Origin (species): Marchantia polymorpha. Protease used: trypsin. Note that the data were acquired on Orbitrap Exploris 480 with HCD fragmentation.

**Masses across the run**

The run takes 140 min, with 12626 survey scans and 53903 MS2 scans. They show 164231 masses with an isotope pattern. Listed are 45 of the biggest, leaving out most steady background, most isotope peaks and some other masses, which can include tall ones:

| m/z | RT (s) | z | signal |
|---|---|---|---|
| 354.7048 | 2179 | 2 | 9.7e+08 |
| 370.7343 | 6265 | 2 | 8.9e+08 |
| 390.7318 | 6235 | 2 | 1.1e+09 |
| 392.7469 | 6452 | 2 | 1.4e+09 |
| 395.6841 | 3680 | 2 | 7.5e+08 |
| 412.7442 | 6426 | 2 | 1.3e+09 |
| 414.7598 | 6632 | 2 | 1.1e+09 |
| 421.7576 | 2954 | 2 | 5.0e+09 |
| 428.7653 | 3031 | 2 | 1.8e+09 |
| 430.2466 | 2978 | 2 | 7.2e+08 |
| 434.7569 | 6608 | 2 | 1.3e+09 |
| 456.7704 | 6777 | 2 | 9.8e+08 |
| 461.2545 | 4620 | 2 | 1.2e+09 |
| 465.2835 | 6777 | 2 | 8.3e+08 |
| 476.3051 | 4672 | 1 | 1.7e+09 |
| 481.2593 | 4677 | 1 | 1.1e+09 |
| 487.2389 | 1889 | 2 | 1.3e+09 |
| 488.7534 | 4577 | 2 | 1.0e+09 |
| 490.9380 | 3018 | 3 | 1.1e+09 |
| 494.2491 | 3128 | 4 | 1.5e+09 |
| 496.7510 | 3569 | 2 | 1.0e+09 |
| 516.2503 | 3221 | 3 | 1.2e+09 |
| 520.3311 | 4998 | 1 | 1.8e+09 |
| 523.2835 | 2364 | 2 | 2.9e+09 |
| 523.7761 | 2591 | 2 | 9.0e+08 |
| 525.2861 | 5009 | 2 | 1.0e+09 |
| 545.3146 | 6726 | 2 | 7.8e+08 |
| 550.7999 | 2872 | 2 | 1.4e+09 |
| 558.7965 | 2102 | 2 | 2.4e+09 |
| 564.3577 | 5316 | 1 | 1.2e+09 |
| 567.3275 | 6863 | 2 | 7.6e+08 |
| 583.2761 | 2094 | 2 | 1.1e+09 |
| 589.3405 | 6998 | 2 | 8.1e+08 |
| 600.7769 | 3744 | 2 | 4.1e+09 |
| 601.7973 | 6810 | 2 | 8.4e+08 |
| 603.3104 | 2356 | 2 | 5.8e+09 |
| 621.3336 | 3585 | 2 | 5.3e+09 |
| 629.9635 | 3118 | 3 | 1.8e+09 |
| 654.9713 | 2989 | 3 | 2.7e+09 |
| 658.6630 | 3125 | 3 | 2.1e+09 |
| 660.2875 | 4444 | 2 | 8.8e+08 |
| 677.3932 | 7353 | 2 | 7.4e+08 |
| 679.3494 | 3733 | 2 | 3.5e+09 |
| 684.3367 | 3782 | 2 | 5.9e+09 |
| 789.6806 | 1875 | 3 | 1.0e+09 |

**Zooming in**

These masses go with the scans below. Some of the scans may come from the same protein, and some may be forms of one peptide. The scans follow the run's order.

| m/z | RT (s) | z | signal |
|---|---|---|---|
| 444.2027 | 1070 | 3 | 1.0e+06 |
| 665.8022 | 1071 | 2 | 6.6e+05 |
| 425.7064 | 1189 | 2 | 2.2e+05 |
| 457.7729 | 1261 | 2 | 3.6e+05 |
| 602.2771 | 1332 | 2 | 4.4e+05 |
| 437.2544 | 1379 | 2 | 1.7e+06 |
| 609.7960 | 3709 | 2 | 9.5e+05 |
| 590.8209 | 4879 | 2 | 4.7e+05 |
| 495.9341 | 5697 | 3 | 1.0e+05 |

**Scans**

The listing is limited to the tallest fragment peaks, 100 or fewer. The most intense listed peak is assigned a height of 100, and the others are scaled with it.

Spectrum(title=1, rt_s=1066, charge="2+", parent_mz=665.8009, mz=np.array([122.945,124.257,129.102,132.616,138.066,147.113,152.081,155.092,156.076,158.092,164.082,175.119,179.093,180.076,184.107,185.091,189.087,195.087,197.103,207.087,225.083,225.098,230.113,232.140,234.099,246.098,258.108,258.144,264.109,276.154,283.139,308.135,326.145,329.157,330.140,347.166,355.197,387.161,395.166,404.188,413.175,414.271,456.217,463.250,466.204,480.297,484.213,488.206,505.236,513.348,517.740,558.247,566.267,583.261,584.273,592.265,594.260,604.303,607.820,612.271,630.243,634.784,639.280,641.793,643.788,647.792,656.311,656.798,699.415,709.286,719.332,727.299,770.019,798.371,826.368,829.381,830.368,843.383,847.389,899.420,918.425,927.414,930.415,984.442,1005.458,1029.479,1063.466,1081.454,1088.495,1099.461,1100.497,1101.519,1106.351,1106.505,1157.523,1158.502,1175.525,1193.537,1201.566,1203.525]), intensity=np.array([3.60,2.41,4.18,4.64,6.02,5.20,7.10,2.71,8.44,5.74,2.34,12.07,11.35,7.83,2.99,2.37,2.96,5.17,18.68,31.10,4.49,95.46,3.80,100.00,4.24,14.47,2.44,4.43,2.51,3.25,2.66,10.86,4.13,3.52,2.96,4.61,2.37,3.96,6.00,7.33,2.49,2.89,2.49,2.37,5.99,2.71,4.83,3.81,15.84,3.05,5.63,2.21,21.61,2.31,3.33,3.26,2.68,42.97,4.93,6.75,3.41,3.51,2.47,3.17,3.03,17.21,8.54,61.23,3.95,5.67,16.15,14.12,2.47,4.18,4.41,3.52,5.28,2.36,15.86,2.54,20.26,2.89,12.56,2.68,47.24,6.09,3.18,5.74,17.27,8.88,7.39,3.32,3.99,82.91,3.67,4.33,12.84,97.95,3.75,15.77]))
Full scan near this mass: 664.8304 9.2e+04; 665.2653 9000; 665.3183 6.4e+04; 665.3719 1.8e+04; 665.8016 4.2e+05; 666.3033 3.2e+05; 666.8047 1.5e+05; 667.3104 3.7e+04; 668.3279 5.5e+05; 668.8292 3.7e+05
Ranked matches:
* HSTSAQDVTGN[Deamidated]GR, 0.99
Labelled peaks: y(1)-NH3 (158.092); y(1) (175.119); internal-ST (189.087); a(2) (197.103); b(2)-H2O (207.087); b(2) (225.098); y(2) (232.140); internal-VTG (258.144); b(3)-H2O (308.135); b(3) (326.145); y(3)-H2O (329.157); y(3)-NH3 (330.140); y(3) (347.166); y(4)-NH3 (387.161); b(4)-H2O (395.166); y(4) (404.188); b(4) (413.175); a(5) (456.217); b(5)-H2O (466.204); b(5) (484.213); y(5)-NH3 (488.206); y(5) (505.236); b(6)-H2O (594.260); y(6) (604.303); b(6) (612.271); precursor-H2O++ (656.798); b(7)-H2O (709.286); y(7) (719.332); b(7) (727.299); a(8) (798.371); b(8) (826.368); y(8)-H2O (829.381); y(8)-NH3 (830.368); y(8) (847.389); a(9) (899.420); y(9) (918.425); b(9) (927.414); b(10) (984.442); y(10) (1005.458); b(11)-H2O (1081.454); y(11)-H2O (1088.495); b(11) (1099.461); y(11) (1106.505); y(12)-H2O (1175.525); y(12) (1193.537)

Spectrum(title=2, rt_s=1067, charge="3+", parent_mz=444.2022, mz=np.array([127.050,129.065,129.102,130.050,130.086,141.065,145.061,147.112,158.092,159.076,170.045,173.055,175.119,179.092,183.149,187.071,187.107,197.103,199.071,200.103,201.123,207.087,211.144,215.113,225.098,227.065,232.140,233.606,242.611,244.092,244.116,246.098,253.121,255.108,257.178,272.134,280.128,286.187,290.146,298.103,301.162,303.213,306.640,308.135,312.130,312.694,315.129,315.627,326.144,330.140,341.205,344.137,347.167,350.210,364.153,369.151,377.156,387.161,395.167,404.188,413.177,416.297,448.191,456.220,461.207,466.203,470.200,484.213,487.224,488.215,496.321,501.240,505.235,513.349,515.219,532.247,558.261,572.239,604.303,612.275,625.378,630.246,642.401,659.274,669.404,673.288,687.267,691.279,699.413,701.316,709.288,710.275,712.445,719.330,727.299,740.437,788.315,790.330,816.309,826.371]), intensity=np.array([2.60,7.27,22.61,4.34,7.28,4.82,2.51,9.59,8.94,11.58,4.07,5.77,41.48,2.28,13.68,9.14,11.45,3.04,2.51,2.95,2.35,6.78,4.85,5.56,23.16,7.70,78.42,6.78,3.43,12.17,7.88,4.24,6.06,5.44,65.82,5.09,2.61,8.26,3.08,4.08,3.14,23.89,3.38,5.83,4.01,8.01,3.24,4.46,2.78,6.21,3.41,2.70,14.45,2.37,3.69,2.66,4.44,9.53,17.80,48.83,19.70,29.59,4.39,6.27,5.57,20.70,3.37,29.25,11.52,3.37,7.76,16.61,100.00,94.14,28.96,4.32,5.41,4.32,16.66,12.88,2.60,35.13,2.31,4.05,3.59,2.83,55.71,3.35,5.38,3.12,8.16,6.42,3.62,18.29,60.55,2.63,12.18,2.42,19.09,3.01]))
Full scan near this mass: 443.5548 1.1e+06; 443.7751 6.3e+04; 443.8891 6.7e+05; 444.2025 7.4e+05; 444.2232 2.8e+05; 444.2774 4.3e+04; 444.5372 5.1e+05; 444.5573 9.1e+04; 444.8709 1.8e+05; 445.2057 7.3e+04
The same neutral mass as scan 1, at another charge and at about the same time. Recurring here: scan 1's b(8), y(1), y(2), y(3), y(4), y(5), y(6) and y(7).
Ranked matches:
* HSTSAQDVTGN[Deamidated]GR, 0.99
Labelled peaks: internal-SA-H2O (141.065); internal-GN[Deamidated]-CO (145.061); y(1)-NH3 (158.092); internal-SA (159.076); internal-GN[Deamidated] (173.055); y(1) (175.119); a(2) (197.103); internal-AQ (200.103); internal-VT (201.123); b(2)-H2O (207.087); y(2)-NH3 (215.113); b(2) (225.098); y(2) (232.140); b(5)-H2O++ (233.606); b(5)++ (242.611); internal-QD (244.092); y(5)-H2O++ (244.116); y(5)++ (253.121); b(6)++ (306.640); b(3)-H2O (308.135); internal-AQD (315.129); b(3) (326.144); y(3)-NH3 (330.140); y(3) (347.167); b(7)++ (364.153); y(4)-NH3 (387.161); b(4)-H2O (395.167); y(4) (404.188); b(4) (413.177); a(5) (456.220); b(5)-H2O (466.203); b(5) (484.213); y(5)-H2O (487.224); y(5) (505.235); y(6) (604.303); b(6) (612.275); y(7)-H2O (701.316); b(7)-H2O (709.288); b(7)-NH3 (710.275); y(7) (719.330); b(7) (727.299); b(8) (826.371)

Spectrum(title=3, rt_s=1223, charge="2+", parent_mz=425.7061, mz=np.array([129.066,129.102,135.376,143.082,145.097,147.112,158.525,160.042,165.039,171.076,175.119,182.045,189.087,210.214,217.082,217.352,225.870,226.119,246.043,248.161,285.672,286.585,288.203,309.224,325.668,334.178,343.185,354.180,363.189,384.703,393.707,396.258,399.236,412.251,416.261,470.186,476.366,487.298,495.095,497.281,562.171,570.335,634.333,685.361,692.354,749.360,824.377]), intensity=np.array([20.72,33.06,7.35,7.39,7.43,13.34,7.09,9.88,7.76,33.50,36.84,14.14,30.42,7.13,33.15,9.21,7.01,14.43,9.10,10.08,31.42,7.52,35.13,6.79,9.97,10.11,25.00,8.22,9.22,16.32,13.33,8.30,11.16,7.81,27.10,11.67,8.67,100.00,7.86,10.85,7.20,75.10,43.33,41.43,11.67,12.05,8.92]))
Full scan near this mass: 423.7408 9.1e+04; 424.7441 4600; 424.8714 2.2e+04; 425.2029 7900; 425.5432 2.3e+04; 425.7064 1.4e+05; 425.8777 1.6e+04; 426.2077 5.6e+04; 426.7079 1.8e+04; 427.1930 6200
Ranked matches:
* TDM[Oxidation]AQIR, 0.99
Labelled peaks: y(1) (175.119); a(2) (189.087); b(2) (217.082); y(2) (288.203); precursor-CH4SO++ (393.707); y(3)-NH3 (399.236); y(3) (416.261); y(4) (487.298); y(5)-CH4SO (570.335); y(5) (634.333); y(6)-CH4SO (685.361); y(6) (749.360)

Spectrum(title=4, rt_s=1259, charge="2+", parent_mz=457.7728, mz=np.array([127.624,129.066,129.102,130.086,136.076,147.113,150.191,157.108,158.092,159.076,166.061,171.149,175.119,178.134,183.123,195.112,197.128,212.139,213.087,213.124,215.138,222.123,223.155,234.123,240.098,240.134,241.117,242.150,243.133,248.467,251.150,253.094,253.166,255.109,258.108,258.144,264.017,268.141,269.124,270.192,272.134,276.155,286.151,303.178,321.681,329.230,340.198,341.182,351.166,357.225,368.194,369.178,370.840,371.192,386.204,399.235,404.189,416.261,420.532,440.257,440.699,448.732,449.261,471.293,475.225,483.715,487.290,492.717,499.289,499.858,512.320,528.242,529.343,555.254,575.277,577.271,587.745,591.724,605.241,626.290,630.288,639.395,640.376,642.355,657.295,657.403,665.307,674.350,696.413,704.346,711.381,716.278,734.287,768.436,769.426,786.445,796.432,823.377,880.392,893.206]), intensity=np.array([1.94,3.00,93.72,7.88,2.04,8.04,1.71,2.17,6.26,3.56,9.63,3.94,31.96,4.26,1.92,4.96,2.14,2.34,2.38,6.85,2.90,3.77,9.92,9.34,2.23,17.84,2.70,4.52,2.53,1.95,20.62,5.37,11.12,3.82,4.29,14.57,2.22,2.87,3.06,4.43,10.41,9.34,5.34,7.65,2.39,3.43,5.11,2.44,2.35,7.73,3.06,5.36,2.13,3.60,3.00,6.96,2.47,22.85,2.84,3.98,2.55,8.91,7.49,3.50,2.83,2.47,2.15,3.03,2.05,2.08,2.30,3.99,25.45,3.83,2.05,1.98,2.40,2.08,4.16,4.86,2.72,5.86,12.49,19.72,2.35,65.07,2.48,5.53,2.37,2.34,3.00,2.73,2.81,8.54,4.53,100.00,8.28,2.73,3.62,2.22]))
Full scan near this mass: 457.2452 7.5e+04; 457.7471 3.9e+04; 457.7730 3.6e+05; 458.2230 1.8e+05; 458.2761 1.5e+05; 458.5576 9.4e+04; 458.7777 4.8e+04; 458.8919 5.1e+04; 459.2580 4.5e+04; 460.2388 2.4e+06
Ranked matches:
* KEQILQR, 0.99
Labelled peaks: y(1)-H2O (157.108); y(1)-NH3 (158.092); y(1) (175.119); internal-EQ-H2O (240.098); b(2)-H2O (240.134); b(2)-NH3 (241.117); internal-QI (242.150); internal-EQ (258.108); b(2) (258.144); y(2)-NH3 (286.151); y(2) (303.178); b(3)-H2O (368.194); b(3)-NH3 (369.178); internal-EQI (371.192); b(3) (386.204); y(3)-NH3 (399.235); y(3) (416.261); precursor-NH3++ (449.261); a(4) (471.293); b(4) (499.289); y(4)-NH3 (512.320); y(4) (529.343); y(5)-NH3 (640.376); y(5) (657.403); y(6)-H2O (768.436); y(6)-NH3 (769.426); y(6) (786.445)

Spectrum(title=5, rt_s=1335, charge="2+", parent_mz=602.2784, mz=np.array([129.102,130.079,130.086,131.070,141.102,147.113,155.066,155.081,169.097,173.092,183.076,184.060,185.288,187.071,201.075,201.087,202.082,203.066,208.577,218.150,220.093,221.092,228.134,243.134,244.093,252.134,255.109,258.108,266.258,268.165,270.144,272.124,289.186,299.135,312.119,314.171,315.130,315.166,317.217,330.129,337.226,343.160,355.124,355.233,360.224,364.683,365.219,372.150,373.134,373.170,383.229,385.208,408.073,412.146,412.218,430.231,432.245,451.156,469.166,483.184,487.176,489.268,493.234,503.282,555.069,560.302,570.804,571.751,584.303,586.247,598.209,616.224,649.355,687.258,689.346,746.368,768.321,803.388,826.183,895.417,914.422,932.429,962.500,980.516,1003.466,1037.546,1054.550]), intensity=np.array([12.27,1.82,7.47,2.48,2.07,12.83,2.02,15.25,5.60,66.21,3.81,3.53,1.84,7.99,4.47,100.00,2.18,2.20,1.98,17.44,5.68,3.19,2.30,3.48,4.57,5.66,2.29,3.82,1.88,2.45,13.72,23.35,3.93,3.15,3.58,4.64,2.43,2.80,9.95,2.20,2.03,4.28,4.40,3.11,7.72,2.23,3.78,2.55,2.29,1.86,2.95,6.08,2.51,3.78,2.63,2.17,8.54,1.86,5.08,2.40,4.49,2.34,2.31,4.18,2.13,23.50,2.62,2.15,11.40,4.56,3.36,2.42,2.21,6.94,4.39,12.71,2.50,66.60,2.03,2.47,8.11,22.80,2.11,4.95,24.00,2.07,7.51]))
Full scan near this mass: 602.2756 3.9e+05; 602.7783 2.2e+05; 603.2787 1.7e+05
Ranked matches:
* AEAEGGEGADVAK, 0.99
Labelled peaks: y(1)-H2O (129.102); y(1)-NH3 (130.086); y(1) (147.113); a(2) (173.092); b(2)-H2O (183.076); internal-EG (187.071); b(2) (201.087); y(2) (218.150); internal-EGG (244.093); internal-AEG (258.108); b(3) (272.124); internal-EAE-H2O (312.119); internal-AEGG (315.130); y(3) (317.217); internal-EAE (330.129); internal-GADV (343.160); y(8)-H2O++ (364.683); internal-EGGE (373.134); y(4) (432.245); y(11)-H2O++ (493.234); y(5) (503.282); y(6) (560.302); y(7) (689.346); y(8) (746.368); y(9) (803.388); y(10)-H2O (914.422); y(10) (932.429); y(11) (1003.466)

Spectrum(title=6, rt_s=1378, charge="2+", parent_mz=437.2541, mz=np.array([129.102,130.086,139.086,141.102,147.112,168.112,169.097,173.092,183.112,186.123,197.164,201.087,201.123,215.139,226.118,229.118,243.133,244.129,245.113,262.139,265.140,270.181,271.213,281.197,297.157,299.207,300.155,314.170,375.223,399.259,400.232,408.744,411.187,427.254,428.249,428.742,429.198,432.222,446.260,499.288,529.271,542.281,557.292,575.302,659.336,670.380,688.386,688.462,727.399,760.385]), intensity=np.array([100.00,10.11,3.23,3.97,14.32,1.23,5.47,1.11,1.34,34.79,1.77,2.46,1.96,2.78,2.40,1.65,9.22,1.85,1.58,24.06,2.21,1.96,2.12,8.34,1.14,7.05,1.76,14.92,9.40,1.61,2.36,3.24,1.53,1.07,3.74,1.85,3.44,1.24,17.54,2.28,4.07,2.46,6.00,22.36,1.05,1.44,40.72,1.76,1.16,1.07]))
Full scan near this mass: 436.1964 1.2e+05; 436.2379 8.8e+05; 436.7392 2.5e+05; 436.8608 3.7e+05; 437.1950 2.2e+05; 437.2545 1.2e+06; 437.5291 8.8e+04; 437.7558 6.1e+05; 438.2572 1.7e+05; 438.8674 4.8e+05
Ranked matches:
* GKIEALDK, 0.99
Labelled peaks: y(1)-H2O (129.102); y(1)-NH3 (130.086); y(1) (147.112); b(2)-H2O (168.112); b(2)-NH3 (169.097); internal-EA-CO (173.092); b(2) (186.123); internal-EA (201.087); internal-LD-CO (201.123); internal-IE-CO (215.139); internal-LD (229.118); internal-IE (243.133); y(2)-H2O (244.129); y(2)-NH3 (245.113); y(2) (262.139); a(3) (271.213); b(3)-H2O (281.197); b(3) (299.207); internal-ALD (300.155); internal-IEA (314.170); y(3) (375.223); y(7)-NH3++ (400.232); y(7)++ (408.744); internal-IEAL (427.254); b(4) (428.249); precursor-NH3++ (428.742); internal-EALD (429.198); y(4) (446.260); b(5) (499.288); y(5)-H2O (557.292); y(5) (575.302); y(6)-H2O (670.380); y(6) (688.386); b(7) (727.399)

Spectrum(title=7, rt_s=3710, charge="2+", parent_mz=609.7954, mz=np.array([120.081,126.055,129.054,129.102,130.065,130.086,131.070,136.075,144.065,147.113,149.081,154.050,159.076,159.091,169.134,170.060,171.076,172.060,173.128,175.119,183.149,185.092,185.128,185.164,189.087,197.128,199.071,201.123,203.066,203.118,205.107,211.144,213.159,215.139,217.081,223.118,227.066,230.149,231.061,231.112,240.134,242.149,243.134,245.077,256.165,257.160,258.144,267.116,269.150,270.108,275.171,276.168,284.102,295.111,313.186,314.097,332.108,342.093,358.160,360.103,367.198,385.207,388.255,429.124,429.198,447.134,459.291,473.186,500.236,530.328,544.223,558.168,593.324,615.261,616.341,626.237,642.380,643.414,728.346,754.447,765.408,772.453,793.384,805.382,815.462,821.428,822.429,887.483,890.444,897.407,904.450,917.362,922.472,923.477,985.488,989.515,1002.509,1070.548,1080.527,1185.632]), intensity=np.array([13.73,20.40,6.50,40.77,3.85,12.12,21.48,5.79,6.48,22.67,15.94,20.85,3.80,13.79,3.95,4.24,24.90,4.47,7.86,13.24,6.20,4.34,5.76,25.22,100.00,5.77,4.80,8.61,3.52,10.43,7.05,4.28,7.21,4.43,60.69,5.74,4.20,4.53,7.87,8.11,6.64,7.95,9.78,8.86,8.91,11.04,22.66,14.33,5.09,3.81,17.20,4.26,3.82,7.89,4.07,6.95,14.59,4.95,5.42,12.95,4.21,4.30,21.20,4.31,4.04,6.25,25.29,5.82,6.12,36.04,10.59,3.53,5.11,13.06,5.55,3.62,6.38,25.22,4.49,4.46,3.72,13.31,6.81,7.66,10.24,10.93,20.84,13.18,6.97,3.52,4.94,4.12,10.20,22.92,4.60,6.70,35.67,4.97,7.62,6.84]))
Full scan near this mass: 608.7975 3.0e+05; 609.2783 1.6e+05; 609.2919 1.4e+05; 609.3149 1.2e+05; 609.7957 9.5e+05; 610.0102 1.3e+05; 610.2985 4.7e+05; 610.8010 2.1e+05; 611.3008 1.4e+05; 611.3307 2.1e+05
Ranked matches:
* SEDDELAALQK, 0.99
Labelled peaks: y(1)-H2O (129.102); y(1)-NH3 (130.086); y(1) (147.113); internal-LA (185.128); a(2) (189.087); b(2)-H2O (199.071); internal-DD-CO (203.066); internal-EL-CO (215.139); b(2) (217.081); internal-ED-H2O (227.066); internal-DD (231.061); internal-LQ (242.149); internal-EL (243.134); internal-ED (245.077); internal-LAA (256.165); y(2)-H2O (257.160); y(2)-NH3 (258.144); y(2) (275.171); internal-ALQ (313.186); b(3)-H2O (314.097); b(3) (332.108); internal-EDD-H2O (342.093); internal-DEL (358.160); internal-EDD (360.103); internal-ELAA (385.207); y(3) (388.255); b(4)-H2O (429.124); internal-DELA (429.198); b(4) (447.134); y(4) (459.291); internal-DDEL (473.186); y(5) (530.328); b(5)-H2O (558.168); y(6) (643.414); y(7)-H2O (754.447); y(7) (772.453); y(8) (887.483); y(9)-NH3 (985.488); y(9) (1002.509)

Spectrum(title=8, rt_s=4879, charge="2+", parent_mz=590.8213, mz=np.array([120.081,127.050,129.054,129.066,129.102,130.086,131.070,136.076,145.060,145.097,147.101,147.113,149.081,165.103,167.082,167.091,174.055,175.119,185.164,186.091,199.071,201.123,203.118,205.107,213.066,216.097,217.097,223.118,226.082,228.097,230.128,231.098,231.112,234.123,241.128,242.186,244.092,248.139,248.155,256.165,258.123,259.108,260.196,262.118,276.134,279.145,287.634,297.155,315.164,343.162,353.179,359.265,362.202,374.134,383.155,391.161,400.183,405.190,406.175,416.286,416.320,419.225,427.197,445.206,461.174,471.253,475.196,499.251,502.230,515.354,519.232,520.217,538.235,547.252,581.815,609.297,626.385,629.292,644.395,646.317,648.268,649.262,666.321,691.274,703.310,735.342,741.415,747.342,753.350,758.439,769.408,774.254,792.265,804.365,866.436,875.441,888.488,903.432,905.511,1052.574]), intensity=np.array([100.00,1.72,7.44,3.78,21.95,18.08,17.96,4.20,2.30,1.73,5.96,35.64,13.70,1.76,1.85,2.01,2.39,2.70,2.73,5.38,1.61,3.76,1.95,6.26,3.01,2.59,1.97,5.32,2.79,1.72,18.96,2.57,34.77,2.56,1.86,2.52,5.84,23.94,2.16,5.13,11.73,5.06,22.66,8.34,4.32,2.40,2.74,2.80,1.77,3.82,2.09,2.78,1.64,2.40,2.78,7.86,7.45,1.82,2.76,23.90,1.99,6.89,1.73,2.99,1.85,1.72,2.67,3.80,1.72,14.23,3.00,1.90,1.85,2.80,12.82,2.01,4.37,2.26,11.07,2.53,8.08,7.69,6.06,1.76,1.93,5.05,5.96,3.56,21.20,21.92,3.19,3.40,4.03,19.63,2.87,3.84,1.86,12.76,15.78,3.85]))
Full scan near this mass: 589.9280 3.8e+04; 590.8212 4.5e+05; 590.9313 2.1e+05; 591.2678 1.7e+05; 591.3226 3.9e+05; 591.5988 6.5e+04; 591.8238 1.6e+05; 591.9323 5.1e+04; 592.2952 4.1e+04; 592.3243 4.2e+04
Ranked matches:
* QFFNEVGVIK, 0.99
Labelled peaks: imm(F) (120.081); y(1)-H2O (129.102); y(1)-NH3 (130.086); y(1) (147.113); internal-NE-CO (216.097); internal-NE-H2O (226.082); internal-FN-CO (234.123); y(2)-H2O (242.186); internal-NE (244.092); a(2) (248.139); internal-VGV (256.165); b(2)-H2O (258.123); b(2)-NH3 (259.108); y(2) (260.196); internal-FN (262.118); b(2) (276.134); internal-NEV (343.162); y(3) (359.265); internal-FNE (391.161); internal-NEVG (400.183); b(3)-H2O (405.190); b(3)-NH3 (406.175); y(4) (416.286); y(5) (515.354); b(4)-H2O (519.232); b(4)-NH3 (520.217); precursor-H2O++ (581.815); y(6)-H2O (626.385); y(6) (644.395); b(5)-NH3 (649.262); y(7)-NH3 (741.415); b(6)-H2O (747.342); y(7) (758.439); b(7)-H2O (804.365); y(8)-NH3 (888.488); b(8)-H2O (903.432); y(8) (905.511); y(9) (1052.574)

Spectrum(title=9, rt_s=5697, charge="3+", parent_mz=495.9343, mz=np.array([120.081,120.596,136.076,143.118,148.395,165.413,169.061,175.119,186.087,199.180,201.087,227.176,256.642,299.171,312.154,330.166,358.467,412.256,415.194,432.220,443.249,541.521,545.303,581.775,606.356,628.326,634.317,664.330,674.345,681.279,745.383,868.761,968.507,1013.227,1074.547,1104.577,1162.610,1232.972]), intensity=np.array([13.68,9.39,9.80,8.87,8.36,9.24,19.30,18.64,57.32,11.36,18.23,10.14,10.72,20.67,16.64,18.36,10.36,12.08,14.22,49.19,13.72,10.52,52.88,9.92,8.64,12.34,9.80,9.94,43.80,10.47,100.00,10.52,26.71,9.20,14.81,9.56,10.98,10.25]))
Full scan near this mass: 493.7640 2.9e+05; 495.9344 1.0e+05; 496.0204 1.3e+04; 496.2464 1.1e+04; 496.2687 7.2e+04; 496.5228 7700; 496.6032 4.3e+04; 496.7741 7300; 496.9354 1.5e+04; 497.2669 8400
Ranked matches:
* GQILDTIAEIQER, 0.99
Labelled peaks: b(2)-NH3 (169.061); y(1) (175.119); b(2) (186.087); internal-IL-CO (199.180); internal-AE (201.087); internal-IL (227.176); b(3) (299.171); internal-LDT-H2O (312.154); internal-LDT (330.166); b(4) (412.256); y(3)-NH3 (415.194); y(3) (432.220); internal-ILDT (443.249); y(4) (545.303); b(6) (628.326); y(5) (674.345); y(6) (745.383); y(9) (1074.547)

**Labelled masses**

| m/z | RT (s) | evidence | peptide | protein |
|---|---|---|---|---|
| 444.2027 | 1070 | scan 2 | HSTSAQDVTGN[Deamidated]GR | t-SNARE coiled-coil homology domain-containing protein (A0AAF6BZ30) |
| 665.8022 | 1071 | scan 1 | HSTSAQDVTGN[Deamidated]GR | t-SNARE coiled-coil homology domain-containing protein (A0AAF6BZ30) |
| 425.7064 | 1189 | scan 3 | TDM[Oxidation]AQIR | t-SNARE coiled-coil homology domain-containing protein (A0AAF6BZ30) |
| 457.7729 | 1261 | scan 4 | KEQILQR | Uncharacterized protein (A0A176VQR5) |
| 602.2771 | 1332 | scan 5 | AEAEGGEGADVAK | Uncharacterized protein (A0A176VZT6) |
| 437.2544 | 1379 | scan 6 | GKIEALDK | t-SNARE coiled-coil homology domain-containing protein (A0AAF6BZ30) |
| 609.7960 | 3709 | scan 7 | SEDDELAALQK | Uncharacterized protein (A0A176VQR5) |
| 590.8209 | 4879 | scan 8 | QFFNEVGVIK | t-SNARE coiled-coil homology domain-containing protein (A0AAF6BZ30) |
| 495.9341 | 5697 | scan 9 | GQILDTIAEIQER | t-SNARE coiled-coil homology domain-containing protein (A0AAF6BZ30) |

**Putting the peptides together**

- Scans 1, 2, 3, 6, 8 and 9: 5 peptides of t-SNARE coiled-coil homology domain-containing protein (Mp_7g13190, A0AAF6BZ30). These scans cover residues 11-23, 49-65, 110-117 and 211-223 of its 317 residues.
- Scans 4 and 7: 2 peptides of Uncharacterized protein (AXG93_3271s1390, A0A176VQR5). These scans cover residues 43-49 and 227-237 of its 241 residues.